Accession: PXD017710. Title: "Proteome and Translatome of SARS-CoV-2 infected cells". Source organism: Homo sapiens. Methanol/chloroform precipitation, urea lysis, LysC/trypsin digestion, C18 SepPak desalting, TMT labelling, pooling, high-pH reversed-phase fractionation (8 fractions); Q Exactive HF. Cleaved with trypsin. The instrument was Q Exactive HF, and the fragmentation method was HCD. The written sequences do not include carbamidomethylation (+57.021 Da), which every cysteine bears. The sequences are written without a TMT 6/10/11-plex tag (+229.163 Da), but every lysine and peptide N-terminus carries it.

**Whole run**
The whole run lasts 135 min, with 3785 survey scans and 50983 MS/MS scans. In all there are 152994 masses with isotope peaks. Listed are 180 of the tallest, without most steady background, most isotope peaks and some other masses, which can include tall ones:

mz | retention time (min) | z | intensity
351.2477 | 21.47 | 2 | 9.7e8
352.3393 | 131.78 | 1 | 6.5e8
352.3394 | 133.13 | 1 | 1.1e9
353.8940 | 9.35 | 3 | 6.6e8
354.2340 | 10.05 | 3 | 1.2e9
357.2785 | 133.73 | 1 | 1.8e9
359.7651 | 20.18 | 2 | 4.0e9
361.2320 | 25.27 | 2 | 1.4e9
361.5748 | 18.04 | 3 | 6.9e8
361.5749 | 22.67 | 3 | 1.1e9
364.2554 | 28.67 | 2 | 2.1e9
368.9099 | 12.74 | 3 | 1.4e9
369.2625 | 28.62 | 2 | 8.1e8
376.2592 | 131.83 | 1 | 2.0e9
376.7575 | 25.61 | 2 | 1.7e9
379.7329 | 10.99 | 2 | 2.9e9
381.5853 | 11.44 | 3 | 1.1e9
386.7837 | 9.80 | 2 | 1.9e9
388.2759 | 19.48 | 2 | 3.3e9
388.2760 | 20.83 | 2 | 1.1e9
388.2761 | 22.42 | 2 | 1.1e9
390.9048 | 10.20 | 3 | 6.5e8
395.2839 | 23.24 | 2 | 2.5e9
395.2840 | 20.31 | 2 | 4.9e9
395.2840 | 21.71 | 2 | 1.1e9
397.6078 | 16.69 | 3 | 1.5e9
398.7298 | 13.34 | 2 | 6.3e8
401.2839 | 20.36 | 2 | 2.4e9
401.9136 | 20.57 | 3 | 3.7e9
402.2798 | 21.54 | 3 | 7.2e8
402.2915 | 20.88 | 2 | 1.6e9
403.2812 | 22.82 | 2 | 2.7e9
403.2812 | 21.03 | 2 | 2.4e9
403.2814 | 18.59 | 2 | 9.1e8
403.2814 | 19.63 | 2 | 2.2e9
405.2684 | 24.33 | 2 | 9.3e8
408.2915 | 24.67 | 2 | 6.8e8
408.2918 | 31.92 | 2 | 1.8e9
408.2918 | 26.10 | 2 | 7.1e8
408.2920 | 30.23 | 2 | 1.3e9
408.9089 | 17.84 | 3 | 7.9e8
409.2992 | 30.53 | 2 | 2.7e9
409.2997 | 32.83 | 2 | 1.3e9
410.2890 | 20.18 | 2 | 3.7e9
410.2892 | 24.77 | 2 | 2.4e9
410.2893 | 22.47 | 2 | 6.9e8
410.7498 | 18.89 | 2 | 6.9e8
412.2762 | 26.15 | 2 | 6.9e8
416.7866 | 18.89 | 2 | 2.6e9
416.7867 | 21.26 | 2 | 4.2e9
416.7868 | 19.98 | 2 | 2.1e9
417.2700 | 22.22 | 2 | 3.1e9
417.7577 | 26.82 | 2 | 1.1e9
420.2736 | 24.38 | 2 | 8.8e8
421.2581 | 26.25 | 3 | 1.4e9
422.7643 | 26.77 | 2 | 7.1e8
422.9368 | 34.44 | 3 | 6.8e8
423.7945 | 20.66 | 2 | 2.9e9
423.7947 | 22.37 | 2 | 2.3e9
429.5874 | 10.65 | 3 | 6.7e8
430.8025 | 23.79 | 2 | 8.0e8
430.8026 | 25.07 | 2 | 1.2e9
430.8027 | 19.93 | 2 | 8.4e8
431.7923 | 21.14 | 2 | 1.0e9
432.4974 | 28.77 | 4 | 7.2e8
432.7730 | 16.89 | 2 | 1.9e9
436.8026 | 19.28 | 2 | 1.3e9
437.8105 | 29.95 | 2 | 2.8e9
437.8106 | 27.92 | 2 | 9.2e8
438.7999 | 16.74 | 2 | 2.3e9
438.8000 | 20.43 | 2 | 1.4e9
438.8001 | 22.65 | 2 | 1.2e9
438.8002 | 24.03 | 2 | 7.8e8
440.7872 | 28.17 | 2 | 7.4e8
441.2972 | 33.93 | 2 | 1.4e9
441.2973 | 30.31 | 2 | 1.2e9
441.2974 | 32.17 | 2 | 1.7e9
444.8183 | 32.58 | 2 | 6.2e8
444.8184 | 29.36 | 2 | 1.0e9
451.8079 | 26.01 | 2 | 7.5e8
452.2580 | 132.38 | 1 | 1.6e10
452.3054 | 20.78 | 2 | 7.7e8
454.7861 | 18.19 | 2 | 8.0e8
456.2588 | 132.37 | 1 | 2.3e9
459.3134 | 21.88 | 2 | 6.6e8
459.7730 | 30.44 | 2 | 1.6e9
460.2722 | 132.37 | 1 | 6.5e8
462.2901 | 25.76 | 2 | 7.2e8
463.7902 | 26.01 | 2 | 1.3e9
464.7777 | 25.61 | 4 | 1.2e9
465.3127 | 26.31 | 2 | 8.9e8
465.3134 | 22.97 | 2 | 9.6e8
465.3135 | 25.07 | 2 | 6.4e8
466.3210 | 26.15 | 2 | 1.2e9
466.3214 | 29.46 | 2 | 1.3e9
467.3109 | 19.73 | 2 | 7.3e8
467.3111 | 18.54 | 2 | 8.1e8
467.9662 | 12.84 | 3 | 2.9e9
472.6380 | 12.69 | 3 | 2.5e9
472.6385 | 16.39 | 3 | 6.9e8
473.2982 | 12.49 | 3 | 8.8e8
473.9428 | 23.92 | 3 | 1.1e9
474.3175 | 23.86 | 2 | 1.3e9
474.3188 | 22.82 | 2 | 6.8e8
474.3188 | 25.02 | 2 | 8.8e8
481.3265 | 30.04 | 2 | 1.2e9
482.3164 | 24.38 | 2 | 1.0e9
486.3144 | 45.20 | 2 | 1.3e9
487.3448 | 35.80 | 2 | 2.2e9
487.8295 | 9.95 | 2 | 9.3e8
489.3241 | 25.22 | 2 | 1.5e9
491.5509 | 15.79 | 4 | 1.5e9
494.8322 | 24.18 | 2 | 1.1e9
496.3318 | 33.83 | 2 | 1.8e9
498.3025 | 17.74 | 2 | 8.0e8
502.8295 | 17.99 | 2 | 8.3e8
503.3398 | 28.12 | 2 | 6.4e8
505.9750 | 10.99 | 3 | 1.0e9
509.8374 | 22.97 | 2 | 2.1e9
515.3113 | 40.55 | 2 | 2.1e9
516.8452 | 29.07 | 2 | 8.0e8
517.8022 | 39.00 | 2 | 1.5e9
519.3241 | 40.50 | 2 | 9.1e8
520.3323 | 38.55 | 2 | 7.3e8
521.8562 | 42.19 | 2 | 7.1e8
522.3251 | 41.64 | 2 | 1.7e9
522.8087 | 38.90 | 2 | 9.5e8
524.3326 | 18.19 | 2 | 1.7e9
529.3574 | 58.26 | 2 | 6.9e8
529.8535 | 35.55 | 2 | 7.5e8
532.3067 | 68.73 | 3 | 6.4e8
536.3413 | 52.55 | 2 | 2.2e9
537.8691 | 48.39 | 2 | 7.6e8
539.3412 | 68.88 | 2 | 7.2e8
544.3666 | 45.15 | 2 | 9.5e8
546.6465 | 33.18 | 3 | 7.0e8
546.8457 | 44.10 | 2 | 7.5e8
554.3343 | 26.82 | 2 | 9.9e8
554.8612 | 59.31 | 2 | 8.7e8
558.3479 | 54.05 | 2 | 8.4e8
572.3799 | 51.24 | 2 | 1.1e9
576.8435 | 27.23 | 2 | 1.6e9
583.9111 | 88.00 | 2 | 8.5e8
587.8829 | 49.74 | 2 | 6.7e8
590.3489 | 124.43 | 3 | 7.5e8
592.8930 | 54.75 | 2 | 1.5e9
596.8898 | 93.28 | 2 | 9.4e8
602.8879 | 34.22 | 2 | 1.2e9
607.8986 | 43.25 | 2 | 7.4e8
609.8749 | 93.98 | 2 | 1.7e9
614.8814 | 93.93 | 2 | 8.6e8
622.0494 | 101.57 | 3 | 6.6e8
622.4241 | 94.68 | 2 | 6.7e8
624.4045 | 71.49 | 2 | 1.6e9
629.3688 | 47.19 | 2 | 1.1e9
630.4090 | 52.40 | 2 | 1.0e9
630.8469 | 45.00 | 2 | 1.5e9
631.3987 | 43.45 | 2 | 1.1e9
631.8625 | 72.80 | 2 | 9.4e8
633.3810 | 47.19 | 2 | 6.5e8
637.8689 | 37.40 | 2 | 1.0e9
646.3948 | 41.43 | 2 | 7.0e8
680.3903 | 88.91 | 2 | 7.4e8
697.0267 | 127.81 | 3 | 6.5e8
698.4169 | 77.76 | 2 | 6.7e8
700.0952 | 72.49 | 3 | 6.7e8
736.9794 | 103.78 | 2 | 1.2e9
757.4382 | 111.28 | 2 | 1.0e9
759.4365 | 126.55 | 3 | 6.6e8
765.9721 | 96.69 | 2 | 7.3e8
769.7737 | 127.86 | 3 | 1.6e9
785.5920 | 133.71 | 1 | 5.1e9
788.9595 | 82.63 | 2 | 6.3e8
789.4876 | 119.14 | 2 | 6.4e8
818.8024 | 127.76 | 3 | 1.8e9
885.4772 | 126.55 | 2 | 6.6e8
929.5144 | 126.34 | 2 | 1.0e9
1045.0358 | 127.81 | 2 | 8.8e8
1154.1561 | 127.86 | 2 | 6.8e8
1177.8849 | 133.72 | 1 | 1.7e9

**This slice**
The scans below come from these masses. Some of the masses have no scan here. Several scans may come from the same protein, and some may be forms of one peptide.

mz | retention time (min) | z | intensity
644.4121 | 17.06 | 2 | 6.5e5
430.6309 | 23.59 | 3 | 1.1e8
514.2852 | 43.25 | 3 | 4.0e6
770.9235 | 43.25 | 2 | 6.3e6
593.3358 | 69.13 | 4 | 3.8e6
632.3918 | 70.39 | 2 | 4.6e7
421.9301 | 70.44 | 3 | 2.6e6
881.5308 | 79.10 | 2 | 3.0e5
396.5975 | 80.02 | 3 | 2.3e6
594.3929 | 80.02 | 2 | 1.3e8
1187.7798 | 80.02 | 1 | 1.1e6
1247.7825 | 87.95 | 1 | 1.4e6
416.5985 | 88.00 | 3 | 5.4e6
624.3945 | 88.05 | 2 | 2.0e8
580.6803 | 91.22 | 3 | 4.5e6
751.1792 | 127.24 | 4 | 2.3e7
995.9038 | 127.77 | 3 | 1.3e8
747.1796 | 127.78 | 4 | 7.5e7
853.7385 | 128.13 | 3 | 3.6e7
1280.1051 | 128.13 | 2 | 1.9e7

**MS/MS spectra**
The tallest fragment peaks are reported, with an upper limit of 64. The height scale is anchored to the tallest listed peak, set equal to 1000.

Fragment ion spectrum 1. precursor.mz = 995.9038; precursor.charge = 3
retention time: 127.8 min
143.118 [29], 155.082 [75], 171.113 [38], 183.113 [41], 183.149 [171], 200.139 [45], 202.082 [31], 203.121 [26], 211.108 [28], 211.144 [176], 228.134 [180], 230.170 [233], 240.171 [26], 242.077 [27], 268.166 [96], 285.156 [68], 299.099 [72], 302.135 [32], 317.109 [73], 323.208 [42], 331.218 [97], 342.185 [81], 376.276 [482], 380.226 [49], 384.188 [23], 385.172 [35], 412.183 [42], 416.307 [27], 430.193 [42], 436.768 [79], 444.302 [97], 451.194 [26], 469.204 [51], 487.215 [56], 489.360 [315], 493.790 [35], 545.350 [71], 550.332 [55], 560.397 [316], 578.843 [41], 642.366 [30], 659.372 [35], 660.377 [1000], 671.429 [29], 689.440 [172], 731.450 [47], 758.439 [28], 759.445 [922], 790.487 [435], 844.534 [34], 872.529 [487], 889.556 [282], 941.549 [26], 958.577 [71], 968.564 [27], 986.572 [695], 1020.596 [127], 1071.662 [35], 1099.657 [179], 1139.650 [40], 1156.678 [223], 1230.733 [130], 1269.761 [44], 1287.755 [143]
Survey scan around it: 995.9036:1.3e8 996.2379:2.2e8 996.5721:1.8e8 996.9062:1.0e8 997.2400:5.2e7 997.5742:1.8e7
Rank 1: TITDVINIGIGGSDLGPLMVTEALK
Reliability: 99%
Also possible: none
Source protein: Glucose-6-phosphate isomerase (GPI, P06744)
Fragment matches: 376.276 y1, 489.360 y2, 560.397 y3, 689.440 y4, 790.487 y5, 889.556 y6, 1020.596 y7, 1230.733 y9, 1287.755 y10, 758.439 y12(2+), 331.218 b1, 444.302 b2, 545.350 b3, 660.377 b4, 759.445 b5, 872.529 b6, 986.572 b7, 1099.657 b8, 1156.678 b9, 1269.761 b10, 671.429 y4-H2O, 436.768 y6-NH3(2+), 642.366 b4-H2O, 968.564 b7-H2O, 1139.650 b9-NH3, 416.307 a2, 731.450 a5, 844.534 a6, 958.577 a7, 1071.662 a8, 143.118 internal IG-CO, 155.082 internal GP, 171.113 internal IG, 183.149 internal PL-CO, 200.139 internal IN-CO, 202.082 internal GGS, 211.144 internal PL, 228.134 internal IN, 268.166 internal LGP, 285.156 internal NIG, 302.135 internal TEA, 317.109 internal GGSD, 342.185 internal PLM, 230.170 intact tag

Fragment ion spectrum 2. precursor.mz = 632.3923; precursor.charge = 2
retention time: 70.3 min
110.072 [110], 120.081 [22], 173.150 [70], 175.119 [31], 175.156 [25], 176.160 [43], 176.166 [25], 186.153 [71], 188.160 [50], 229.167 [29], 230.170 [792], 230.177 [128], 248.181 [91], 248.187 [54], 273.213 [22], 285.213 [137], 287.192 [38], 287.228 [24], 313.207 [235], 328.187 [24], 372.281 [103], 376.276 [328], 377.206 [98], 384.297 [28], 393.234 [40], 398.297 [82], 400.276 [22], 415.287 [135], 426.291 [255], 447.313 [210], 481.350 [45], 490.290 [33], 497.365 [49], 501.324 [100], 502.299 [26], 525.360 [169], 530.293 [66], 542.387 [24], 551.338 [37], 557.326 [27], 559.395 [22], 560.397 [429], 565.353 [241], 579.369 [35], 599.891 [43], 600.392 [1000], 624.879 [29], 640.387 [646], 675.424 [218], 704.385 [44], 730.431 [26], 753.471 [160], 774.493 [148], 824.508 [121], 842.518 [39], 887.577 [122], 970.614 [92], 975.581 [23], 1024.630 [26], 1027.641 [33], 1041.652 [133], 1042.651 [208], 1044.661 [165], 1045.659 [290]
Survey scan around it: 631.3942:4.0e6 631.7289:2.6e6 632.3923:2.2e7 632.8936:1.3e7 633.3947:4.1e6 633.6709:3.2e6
Rank 1: M(ox)LVDLAK
Reliability: 99%
Also possible: none
Source protein: Glucose-6-phosphate isomerase (GPI, P06744)
Fragment matches: 376.276 y1, 447.313 y2, 560.397 y3, 675.424 y4, 774.493 y5, 887.577 y6, 377.206 b1, 490.290 b2, 704.385 b4, 542.387 y3-H2O, 426.291 b2-CH4SO, 525.360 b3-CH4SO, 640.387 b4-CH4SO, 753.471 b5-CH4SO, 824.508 b6-CH4SO, 600.392 p-CH4SO(2+), 230.170 intact tag

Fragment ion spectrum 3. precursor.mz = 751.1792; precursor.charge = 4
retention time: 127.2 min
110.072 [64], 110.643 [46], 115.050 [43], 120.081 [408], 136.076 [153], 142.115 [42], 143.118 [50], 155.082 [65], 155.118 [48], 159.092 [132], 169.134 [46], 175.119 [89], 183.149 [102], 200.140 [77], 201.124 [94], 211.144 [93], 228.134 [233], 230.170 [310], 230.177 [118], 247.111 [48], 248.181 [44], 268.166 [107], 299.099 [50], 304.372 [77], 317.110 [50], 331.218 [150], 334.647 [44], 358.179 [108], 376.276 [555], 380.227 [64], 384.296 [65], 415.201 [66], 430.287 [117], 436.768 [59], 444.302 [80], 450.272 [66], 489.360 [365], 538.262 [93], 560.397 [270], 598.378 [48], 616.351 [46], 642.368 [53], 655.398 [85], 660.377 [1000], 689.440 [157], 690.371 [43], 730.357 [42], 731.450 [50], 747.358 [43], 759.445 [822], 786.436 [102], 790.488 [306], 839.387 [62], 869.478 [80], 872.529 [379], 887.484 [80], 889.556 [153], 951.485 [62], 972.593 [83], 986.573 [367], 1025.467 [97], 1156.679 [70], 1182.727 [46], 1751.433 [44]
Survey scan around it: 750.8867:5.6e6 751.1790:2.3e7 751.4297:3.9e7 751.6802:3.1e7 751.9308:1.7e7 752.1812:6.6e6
Against scan 1, this peptide measures about 16.00 Da heavier. Shared peaks include that scan's b7, b9, y1, y2, y3, y4, y5 and y6.
Rank 1: TITDVINIGIGGSDLGPLM(ox)VTEALK
Reliability: 95%
Also possible: none
Source protein: Glucose-6-phosphate isomerase (GPI, P06744)
Fragment matches: 376.276 y1, 489.360 y2, 560.397 y3, 689.440 y4, 790.488 y5, 889.556 y6, 331.218 b1, 444.302 b2, 660.377 b4, 759.445 b5, 872.529 b6, 986.573 b7, 1156.679 b9, 436.768 y6-NH3(2+), 972.593 y7-CH4SO, 1182.727 y9-CH4SO, 642.368 b4-H2O, 731.450 a5, 115.050 internal GG, 155.082 internal GP, 183.149 internal PL-CO, 200.140 internal IN-CO, 201.124 internal VT, 211.144 internal PL, 228.134 internal IN, 247.111 internal M(ox)V, 268.166 internal LGP, 317.110 internal GGSD, 358.179 internal PLM(ox), 415.201 internal GPLM(ox), 230.170 intact tag

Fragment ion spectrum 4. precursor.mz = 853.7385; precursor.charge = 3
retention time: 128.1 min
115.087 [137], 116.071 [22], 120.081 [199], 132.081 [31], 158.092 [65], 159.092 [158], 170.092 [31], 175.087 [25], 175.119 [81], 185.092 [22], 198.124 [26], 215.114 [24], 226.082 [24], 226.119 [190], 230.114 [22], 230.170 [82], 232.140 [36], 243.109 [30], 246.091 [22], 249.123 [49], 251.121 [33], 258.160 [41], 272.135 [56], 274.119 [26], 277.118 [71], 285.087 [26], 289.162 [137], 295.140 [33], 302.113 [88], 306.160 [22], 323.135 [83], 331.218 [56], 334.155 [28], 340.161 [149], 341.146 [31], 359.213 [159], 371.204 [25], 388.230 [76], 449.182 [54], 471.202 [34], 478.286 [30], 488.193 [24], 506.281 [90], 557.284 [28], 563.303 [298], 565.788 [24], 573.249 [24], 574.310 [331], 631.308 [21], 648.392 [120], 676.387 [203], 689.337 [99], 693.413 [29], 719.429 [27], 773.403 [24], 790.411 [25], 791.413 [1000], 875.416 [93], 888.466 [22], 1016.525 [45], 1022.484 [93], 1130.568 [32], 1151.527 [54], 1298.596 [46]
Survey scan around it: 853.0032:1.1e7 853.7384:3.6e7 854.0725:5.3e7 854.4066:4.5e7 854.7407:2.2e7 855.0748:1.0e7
Rank 1: EFGIDPQNMFEFWDWVGGR
Reliability: 99%
Also possible: none
Source protein: Glucose-6-phosphate isomerase (GPI, P06744)
Fragment matches: 175.119 y1, 232.140 y2, 289.162 y3, 388.230 y4, 574.310 y5, 689.337 y6, 875.416 y7, 1022.484 y8, 1151.527 y9, 1298.596 y10, 359.213 b1, 506.281 b2, 563.303 b3, 676.387 b4, 791.413 b5, 888.466 b6, 1016.525 b7, 1130.568 b8, 158.092 y1-NH3, 215.114 y2-NH3, 272.135 y3-NH3, 371.204 y4-NH3, 557.284 y5-NH3, 773.403 b5-H2O, 331.218 a1, 478.286 a2, 648.392 a4, 198.124 internal PQ-CO, 226.119 internal PQ, 243.109 internal QN, 246.091 internal NM, 249.123 internal FE-CO, 274.119 internal WD-CO, 277.118 internal FE, 302.113 internal WD, 306.160 internal FW-CO, 334.155 internal FW, 340.161 internal PQN, 341.146 internal DPQ, 449.182 internal FWD, 471.202 internal PQNM, 488.193 internal WDW, 120.081 immonium F, 159.092 immonium W, 230.170 intact tag

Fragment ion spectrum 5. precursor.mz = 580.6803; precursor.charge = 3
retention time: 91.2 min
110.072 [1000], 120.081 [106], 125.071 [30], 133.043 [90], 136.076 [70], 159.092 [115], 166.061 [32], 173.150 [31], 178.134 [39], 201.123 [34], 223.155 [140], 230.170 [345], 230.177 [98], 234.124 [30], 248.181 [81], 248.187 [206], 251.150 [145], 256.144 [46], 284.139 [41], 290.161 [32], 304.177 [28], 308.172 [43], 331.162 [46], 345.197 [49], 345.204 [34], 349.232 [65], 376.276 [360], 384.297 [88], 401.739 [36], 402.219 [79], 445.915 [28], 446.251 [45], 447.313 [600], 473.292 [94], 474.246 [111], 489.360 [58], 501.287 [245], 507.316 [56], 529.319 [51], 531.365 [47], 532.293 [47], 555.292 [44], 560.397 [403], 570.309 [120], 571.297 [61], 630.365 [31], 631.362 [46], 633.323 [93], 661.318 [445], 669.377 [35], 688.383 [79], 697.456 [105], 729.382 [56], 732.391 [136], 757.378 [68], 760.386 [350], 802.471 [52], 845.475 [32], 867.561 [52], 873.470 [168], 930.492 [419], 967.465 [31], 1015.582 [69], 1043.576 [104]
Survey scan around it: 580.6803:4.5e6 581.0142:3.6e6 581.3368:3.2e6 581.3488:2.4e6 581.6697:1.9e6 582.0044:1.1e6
Rank 1: DGVCVLGLHLAK
Reliability: 99%
Also possible: none
Source protein: Nucleoporin NUP188 (NUP188, Q5SRE5)
Fragment matches: 376.276 y1, 447.313 y2, 560.397 y3, 697.456 y4, 349.232 y4(2+), 867.561 y6, 345.197 b1, 402.219 b2, 501.287 b3, 661.318 b4, 760.386 b5, 873.470 b6, 930.492 b7, 1043.576 b8, 473.292 a3, 633.323 a4, 732.391 a5, 845.475 a6, 1015.582 a8, 223.155 internal LH-CO, 251.150 internal LH, 308.172 internal GLH, 110.072 immonium H, 133.043 immonium C(cam), 230.170 intact tag

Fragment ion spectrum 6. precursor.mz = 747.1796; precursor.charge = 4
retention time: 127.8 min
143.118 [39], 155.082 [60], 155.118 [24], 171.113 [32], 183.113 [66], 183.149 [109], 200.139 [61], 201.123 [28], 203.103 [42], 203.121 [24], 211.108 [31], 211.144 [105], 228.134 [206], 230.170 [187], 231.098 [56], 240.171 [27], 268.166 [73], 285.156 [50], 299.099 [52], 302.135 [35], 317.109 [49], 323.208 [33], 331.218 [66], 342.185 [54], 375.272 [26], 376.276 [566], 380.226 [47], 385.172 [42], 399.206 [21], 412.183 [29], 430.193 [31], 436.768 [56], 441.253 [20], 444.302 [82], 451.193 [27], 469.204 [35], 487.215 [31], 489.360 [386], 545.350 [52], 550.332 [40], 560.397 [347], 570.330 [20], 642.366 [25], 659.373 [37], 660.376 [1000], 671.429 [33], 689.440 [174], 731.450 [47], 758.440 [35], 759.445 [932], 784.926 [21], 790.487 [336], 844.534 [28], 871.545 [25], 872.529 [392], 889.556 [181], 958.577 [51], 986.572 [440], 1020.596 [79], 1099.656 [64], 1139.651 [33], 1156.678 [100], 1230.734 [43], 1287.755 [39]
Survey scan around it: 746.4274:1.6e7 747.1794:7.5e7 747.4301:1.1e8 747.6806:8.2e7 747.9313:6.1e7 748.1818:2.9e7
Same neutral mass as scan 1, in a different charge state and at about the same time. Recurring here: that scan's y3, y4, y5, y6, y7, y9, y10 and y12(2+).
Rank 1: TITDVINIGIGGSDLGPLMVTEALK
Reliability: 99%
Also possible: none
Source protein: Glucose-6-phosphate isomerase (GPI, P06744)
Fragment matches: 376.276 y1, 489.360 y2, 560.397 y3, 689.440 y4, 790.487 y5, 889.556 y6, 1020.596 y7, 1230.734 y9, 1287.755 y10, 758.440 y12(2+), 331.218 b1, 444.302 b2, 545.350 b3, 660.376 b4, 759.445 b5, 872.529 b6, 986.572 b7, 1099.656 b8, 1156.678 b9, 671.429 y4-H2O, 871.545 y6-H2O, 436.768 y6-NH3(2+), 642.366 b4-H2O, 1139.651 b9-NH3, 731.450 a5, 844.534 a6, 958.577 a7, 143.118 internal IG-CO, 155.082 internal GP, 171.113 internal IG, 183.113 internal VT-H2O, 183.149 internal PL-CO, 200.139 internal IN-CO, 201.123 internal VT, 203.103 internal TE-CO, 211.144 internal PL, 228.134 internal IN, 231.098 internal TE, 268.166 internal LGP, 285.156 internal NIG, 302.135 internal TEA, 317.109 internal GGSD, 342.185 internal PLM, 399.206 internal GPLM, 441.253 internal PLMV, 230.170 intact tag

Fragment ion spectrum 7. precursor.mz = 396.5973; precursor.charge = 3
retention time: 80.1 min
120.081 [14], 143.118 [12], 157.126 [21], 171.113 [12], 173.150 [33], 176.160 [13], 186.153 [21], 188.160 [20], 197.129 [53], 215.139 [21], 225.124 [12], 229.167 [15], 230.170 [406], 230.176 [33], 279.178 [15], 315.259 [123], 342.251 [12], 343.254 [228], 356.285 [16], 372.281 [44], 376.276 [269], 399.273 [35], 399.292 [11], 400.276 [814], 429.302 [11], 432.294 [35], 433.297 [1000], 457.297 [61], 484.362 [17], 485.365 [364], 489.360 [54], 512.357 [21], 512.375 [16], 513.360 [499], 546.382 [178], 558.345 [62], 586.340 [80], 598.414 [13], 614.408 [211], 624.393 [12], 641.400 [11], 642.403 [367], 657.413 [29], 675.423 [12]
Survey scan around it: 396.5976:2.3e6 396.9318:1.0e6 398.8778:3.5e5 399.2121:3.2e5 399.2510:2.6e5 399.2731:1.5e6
Rank 1: LGLELGK
Reliability: 99%
Also possible: none
Source protein: Ribose-phosphate pyrophosphokinase 1 (PRPS1, P60891) (or a close relative)
Fragment matches: 376.276 y1, 433.297 y2, 546.382 y3, 675.423 y4, 343.254 b1, 400.276 b2, 513.360 b3, 642.403 b4, 657.413 y4-H2O, 624.393 b4-H2O, 315.259 a1, 372.281 a2, 485.365 a3, 614.408 a4, 143.118 internal GL-CO, 171.113 internal GL, 230.170 intact tag

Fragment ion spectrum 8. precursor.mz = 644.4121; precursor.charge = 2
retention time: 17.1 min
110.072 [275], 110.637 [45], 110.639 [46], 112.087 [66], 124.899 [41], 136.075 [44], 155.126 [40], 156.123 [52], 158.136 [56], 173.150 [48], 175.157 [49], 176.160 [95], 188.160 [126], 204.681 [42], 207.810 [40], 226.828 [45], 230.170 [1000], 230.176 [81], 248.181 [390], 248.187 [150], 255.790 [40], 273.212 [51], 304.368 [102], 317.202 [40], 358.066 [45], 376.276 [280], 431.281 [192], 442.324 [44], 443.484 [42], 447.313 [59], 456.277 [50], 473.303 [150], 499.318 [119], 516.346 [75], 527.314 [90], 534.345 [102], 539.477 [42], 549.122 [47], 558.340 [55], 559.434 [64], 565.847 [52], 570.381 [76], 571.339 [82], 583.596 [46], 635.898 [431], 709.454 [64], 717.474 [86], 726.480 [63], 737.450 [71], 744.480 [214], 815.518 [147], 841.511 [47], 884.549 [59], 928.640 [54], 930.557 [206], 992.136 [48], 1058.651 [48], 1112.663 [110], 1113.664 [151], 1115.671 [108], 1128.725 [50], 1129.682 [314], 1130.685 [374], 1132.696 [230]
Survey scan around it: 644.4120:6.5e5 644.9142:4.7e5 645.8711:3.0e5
Rank 1: SRAPISAK
Reliability: 98%
Also possible: none
Source protein: Ribose-phosphate pyrophosphokinase 1 (PRPS1, P60891) (or a close relative)
Fragment matches: 376.276 y1, 447.313 y2, 534.345 y3, 744.480 y5, 815.518 y6, 317.202 b1, 473.303 b2, 841.511 b6, 456.277 b2-NH3, 527.314 b3-NH3, 737.450 b5-NH3, 516.346 a3, 635.898 p-NH3(2+), 112.087 immonium R-NH3, 230.170 intact tag

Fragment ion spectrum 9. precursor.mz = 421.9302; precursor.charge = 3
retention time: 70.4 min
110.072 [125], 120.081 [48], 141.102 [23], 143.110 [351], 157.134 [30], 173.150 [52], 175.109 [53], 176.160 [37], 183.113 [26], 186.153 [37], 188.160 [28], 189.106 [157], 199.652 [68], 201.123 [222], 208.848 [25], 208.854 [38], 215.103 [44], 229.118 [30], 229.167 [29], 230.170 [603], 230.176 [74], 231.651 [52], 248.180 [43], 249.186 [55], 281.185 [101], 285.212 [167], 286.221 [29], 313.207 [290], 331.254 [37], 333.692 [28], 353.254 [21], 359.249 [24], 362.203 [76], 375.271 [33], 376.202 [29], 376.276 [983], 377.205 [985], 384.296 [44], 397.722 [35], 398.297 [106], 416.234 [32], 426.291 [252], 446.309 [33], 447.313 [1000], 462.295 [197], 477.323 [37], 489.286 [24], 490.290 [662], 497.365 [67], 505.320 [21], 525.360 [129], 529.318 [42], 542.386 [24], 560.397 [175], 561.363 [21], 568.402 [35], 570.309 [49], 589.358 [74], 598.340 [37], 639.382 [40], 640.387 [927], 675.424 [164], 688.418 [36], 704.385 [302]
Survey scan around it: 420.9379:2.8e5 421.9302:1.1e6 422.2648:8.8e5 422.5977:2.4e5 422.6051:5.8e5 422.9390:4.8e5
The same neutral mass as scan 2, at another charge and at about the same time. The peaks in common include scan 2's b1, b2, b4, y1, y2, y3 and y4.
Rank 1: M(ox)LVDLAK
Reliability: 99%
Also possible: none
Source protein: Glucose-6-phosphate isomerase (GPI, P06744)
Fragment matches: 376.276 y1, 447.313 y2, 560.397 y3, 675.424 y4, 377.205 b1, 490.290 b2, 589.358 b3, 704.385 b4, 359.249 y1-NH3, 542.386 y3-H2O, 426.291 b2-CH4SO, 525.360 b3-CH4SO, 640.387 b4-CH4SO, 462.295 a2, 561.363 a3, 201.123 internal DL-CO, 215.103 internal VD, 229.118 internal DL, 230.170 intact tag

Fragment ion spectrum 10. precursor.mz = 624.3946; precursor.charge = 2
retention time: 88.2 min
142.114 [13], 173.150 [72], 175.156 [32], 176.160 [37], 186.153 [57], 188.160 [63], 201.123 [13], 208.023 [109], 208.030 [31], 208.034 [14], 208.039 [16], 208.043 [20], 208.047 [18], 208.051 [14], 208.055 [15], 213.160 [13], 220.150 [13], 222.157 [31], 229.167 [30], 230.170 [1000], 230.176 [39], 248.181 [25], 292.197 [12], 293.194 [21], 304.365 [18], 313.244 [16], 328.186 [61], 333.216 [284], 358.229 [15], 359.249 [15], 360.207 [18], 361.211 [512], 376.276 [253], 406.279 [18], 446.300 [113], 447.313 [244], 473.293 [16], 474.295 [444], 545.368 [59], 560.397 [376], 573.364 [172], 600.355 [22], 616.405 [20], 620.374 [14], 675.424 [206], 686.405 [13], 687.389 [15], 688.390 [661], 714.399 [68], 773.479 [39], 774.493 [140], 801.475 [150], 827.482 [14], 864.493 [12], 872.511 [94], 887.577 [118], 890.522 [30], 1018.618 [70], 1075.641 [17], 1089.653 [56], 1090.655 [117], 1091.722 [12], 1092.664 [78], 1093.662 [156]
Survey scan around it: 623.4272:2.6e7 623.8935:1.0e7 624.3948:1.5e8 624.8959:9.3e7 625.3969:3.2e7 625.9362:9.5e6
Compared with scan 9, the neutral mass is about 15.99 Da lighter. Shared peaks include scan 9's y1, y2, y3 and y4. Shifted by that mass: that scan's b1 to 361.211, b2 to 474.295, b3 to 573.364, b4 to 688.390.
Rank 1: MLVDLAK
Reliability: 99%
Also possible: none
Source protein: Glucose-6-phosphate isomerase (GPI, P06744)
Fragment matches: 376.276 y1, 447.313 y2, 560.397 y3, 675.424 y4, 774.493 y5, 887.577 y6, 361.211 b1, 474.295 b2, 573.364 b3, 688.390 b4, 801.475 b5, 872.511 b6, 359.249 y1-NH3, 333.216 a1, 446.300 a2, 545.368 a3, 773.479 a5, 213.160 internal LV, 328.186 internal LVD, 230.170 intact tag

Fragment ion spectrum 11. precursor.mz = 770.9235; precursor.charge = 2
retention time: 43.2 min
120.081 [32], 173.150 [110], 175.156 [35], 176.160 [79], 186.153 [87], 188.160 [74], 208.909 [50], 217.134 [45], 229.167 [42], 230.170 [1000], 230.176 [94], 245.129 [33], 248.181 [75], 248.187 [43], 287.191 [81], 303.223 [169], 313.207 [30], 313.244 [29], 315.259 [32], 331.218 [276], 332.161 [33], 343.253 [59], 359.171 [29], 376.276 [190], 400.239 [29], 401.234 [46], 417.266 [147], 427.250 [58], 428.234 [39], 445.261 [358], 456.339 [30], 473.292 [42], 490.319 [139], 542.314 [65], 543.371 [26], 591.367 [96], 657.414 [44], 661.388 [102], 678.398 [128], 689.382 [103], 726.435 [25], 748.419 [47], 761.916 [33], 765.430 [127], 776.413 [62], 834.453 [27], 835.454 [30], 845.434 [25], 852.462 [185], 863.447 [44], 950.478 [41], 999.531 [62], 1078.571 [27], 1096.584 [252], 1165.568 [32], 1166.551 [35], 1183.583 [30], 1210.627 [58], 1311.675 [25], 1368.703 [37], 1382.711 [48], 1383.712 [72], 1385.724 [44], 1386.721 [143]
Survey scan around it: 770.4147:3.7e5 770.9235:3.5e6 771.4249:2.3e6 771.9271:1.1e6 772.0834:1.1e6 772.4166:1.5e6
Rank 1: TNPFSSSTNK
Reliability: 99%
Also possible: none
Source protein: Protein SDA1 homolog (SDAD1, Q9NVU7)
Fragment matches: 376.276 y1, 490.319 y2, 591.367 y3, 678.398 y4, 765.430 y5, 852.462 y6, 999.531 y7, 1096.584 y8, 1210.627 y9, 331.218 b1, 445.261 b2, 542.314 b3, 689.382 b4, 776.413 b5, 863.447 b6, 950.478 b7, 1165.568 b9, 473.292 y2-NH3, 834.453 y6-H2O, 1078.571 y8-H2O, 427.250 b2-H2O, 428.234 b2-NH3, 845.434 b6-H2O, 303.223 a1, 417.266 a2, 661.388 a4, 748.419 a5, 835.454 a6, 761.916 p-H2O(2+), 217.134 internal PF-CO, 245.129 internal PF, 332.161 internal PFS, 359.171 internal NPF, 120.081 immonium F, 230.170 intact tag

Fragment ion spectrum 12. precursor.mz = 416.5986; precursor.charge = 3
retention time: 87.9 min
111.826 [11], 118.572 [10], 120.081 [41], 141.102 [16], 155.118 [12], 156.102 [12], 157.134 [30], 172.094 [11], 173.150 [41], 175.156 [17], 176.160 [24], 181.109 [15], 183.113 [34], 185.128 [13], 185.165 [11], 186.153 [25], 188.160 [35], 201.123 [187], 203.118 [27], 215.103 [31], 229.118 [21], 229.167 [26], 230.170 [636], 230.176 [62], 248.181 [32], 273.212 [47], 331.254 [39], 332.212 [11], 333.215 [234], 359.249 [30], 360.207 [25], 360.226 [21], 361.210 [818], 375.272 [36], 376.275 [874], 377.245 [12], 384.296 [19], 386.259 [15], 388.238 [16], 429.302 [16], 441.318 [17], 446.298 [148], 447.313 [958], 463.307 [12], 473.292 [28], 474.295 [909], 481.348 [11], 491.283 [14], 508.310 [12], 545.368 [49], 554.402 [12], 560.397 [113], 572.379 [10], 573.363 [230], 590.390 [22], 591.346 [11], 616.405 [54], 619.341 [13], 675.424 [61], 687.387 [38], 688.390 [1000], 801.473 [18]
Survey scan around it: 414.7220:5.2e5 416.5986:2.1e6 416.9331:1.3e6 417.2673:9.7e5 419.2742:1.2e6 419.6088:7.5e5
Same neutral mass as scan 10, at another charge and at about the same time. Recurring here: that scan's b2, b3, b4, b5, y1, y2, y3 and y4.
Rank 1: MLVDLAK
Reliability: 99%
Also possible: none
Source protein: Glucose-6-phosphate isomerase (GPI, P06744)
Fragment matches: 376.275 y1, 447.313 y2, 560.397 y3, 675.424 y4, 361.210 b1, 474.295 b2, 573.363 b3, 688.390 b4, 801.473 b5, 359.249 y1-NH3, 429.302 y2-H2O, 333.215 a1, 446.298 a2, 545.368 a3, 157.134 internal LA-CO, 185.128 internal LA, 201.123 internal DL-CO, 215.103 internal VD, 229.118 internal DL, 230.170 intact tag

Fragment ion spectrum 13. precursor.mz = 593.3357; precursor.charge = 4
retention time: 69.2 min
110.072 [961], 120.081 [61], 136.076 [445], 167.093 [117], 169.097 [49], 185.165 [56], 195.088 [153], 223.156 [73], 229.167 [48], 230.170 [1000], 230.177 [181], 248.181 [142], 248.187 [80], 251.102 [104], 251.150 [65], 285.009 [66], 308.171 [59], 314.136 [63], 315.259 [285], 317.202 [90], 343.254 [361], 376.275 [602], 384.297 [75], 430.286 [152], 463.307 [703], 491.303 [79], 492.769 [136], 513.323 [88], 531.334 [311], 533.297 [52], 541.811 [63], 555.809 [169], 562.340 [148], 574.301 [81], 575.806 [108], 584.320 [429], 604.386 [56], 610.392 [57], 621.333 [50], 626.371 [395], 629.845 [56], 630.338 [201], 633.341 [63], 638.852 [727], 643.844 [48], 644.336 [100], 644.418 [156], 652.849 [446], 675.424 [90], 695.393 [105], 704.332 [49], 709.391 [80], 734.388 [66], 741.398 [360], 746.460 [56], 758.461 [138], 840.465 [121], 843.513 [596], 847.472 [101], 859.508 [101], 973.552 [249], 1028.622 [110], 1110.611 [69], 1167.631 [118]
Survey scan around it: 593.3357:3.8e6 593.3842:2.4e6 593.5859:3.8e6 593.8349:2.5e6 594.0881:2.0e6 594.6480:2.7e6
Rank 1: SLTLNTNHGHILVDYSK
Reliability: 99%
Also possible: none
Source protein: Glucose-6-phosphate isomerase (GPI, P06744)
Fragment matches: 376.275 y1, 463.307 y2, 626.371 y3, 741.398 y4, 840.465 y5, 317.202 b1, 430.286 b2, 531.334 b3, 644.418 b4, 758.461 b5, 859.508 b6, 973.552 b7, 1110.611 b8, 555.809 b8(2+), 1167.631 b9, 584.320 b9(2+), 652.849 b10(2+), 709.391 b11(2+), 513.323 b3-H2O, 575.806 b9-NH3(2+), 643.844 b10-H2O(2+), 644.336 b10-NH3(2+), 167.093 internal HG-CO, 195.088 internal HG, 223.156 internal HI-CO, 251.102 internal YS, 251.150 internal HI, 308.171 internal GHI, 110.072 immonium H, 136.076 immonium Y, 230.170 intact tag

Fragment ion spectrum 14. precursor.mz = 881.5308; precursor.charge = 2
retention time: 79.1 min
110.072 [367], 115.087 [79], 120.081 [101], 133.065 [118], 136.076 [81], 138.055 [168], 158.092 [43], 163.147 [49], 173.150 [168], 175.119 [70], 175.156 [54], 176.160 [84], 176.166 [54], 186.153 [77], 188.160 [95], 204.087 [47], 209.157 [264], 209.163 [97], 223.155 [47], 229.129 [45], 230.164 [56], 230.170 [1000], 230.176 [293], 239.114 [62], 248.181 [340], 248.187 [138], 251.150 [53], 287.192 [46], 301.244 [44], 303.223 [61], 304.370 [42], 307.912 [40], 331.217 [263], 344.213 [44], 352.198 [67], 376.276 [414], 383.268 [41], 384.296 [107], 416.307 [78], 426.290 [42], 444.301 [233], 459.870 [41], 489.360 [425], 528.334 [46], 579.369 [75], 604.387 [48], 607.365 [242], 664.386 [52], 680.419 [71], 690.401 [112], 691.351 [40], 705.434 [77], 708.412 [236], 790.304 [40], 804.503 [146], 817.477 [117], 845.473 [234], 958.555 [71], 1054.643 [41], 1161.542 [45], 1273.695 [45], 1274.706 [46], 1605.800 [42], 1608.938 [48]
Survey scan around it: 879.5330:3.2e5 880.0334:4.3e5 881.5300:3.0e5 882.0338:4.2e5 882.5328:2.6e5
Rank 1: TLYTHIVTDIK
Reliability: 99%
Also possible: none
Source protein: Protein SDA1 homolog (SDAD1, Q9NVU7)
Fragment matches: 376.276 y1, 489.360 y2, 604.387 y3, 705.434 y4, 804.503 y5, 1054.643 y7, 331.217 b1, 444.301 b2, 607.365 b3, 708.412 b4, 845.473 b5, 958.555 b6, 1273.695 b9, 426.290 b2-H2O, 690.401 b4-H2O, 303.223 a1, 416.307 a2, 579.369 a3, 680.419 a4, 817.477 a5, 223.155 internal HI-CO, 239.114 internal TH, 251.150 internal HI, 352.198 internal THI, 110.072 immonium H, 136.076 immonium Y, 230.170 intact tag, 1274.706 b9 iso1

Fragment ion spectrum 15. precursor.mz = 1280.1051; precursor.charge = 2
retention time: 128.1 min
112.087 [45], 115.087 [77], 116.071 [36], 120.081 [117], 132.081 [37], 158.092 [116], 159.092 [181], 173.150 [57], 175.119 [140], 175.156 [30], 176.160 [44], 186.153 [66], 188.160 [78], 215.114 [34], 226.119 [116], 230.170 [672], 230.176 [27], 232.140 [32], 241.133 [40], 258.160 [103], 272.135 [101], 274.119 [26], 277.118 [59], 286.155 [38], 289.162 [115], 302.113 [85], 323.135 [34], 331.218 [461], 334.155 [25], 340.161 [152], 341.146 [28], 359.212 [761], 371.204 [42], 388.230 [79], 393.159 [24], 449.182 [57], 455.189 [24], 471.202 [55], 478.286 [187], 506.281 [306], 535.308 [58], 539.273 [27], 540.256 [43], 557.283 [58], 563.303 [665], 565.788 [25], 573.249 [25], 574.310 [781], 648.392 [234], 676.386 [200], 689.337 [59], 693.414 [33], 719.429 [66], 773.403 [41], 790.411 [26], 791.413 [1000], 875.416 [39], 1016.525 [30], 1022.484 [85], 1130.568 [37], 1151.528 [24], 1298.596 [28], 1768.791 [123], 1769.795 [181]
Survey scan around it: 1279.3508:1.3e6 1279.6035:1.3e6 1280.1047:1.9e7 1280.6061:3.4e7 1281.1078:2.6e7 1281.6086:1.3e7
Same neutral mass as scan 4, in a different charge state and at about the same time. Recurring here: scan 4's y3, y4, y5, y6, y7, y8, y9 and y10.
Rank 1: EFGIDPQNMFEFWDWVGGR
Reliability: 99%
Also possible: none
Source protein: Glucose-6-phosphate isomerase (GPI, P06744)
Fragment matches: 175.119 y1, 232.140 y2, 289.162 y3, 388.230 y4, 574.310 y5, 689.337 y6, 875.416 y7, 1022.484 y8, 1151.528 y9, 1298.596 y10, 1768.791 y14, 359.212 b1, 506.281 b2, 563.303 b3, 676.386 b4, 791.413 b5, 1016.525 b7, 1130.568 b8, 158.092 y1-NH3, 215.114 y2-NH3, 272.135 y3-NH3, 371.204 y4-NH3, 557.283 y5-NH3, 773.403 b5-H2O, 331.218 a1, 478.286 a2, 535.308 a3, 648.392 a4, 226.119 internal PQ, 258.160 internal WV-CO, 274.119 internal WD-CO, 277.118 internal FE, 286.155 internal WV, 302.113 internal WD, 334.155 internal FW, 340.161 internal PQN, 341.146 internal DPQ, 393.159 internal NMF, 449.182 internal FWD, 455.189 internal DPQN, 471.202 internal PQNM, 112.087 immonium R-NH3, 120.081 immonium F, 159.092 immonium W, 230.170 intact tag, 1769.795 y14 iso1

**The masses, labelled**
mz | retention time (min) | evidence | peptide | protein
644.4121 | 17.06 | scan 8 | SRAPISAK | PRPS1 (or a close relative)
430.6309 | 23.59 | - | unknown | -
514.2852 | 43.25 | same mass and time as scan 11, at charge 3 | TNPFSSSTNK | SDAD1
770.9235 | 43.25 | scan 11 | TNPFSSSTNK | SDAD1
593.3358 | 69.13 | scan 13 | SLTLNTNHGHILVDYSK | GPI
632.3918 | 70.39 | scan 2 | M(ox)LVDLAK | GPI
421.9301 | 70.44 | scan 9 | M(ox)LVDLAK | GPI
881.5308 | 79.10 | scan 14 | TLYTHIVTDIK | SDAD1
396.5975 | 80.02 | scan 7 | LGLELGK | PRPS1 (or a close relative)
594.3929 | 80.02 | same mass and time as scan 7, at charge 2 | LGLELGK | PRPS1 (or a close relative)
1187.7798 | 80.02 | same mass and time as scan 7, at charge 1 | LGLELGK | PRPS1 (or a close relative)
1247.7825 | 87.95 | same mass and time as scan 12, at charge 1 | MLVDLAK | GPI
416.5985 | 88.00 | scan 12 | MLVDLAK | GPI
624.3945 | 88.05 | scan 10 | MLVDLAK | GPI
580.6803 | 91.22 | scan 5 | DGVCVLGLHLAK | NUP188
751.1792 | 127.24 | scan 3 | TITDVINIGIGGSDLGPLM(ox)VTEALK | GPI
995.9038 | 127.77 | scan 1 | TITDVINIGIGGSDLGPLMVTEALK | GPI
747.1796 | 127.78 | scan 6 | TITDVINIGIGGSDLGPLMVTEALK | GPI
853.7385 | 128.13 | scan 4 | EFGIDPQNMFEFWDWVGGR | GPI
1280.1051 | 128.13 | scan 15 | EFGIDPQNMFEFWDWVGGR | GPI

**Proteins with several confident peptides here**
- Scans 1, 2, 3, 4, 6, 9, 10, 12, 13 and 15: 4 peptides of Glucose-6-phosphate isomerase (GPI, P06744). These scans cover residues 41-57, 67-73, 148-172 and 255-273 of its 558 residues.
- Scans 7 and 8: 2 peptides of Ribose-phosphate pyrophosphokinase 1 (PRPS1, P60891). These scans cover residues 23-29 and 103-110 of its 318 residues. Each could also come from a close relative.
- Scans 11 and 14: 2 peptides of Protein SDA1 homolog (SDAD1, Q9NVU7). These scans cover residues 136-146 and 634-643 of its 687 residues.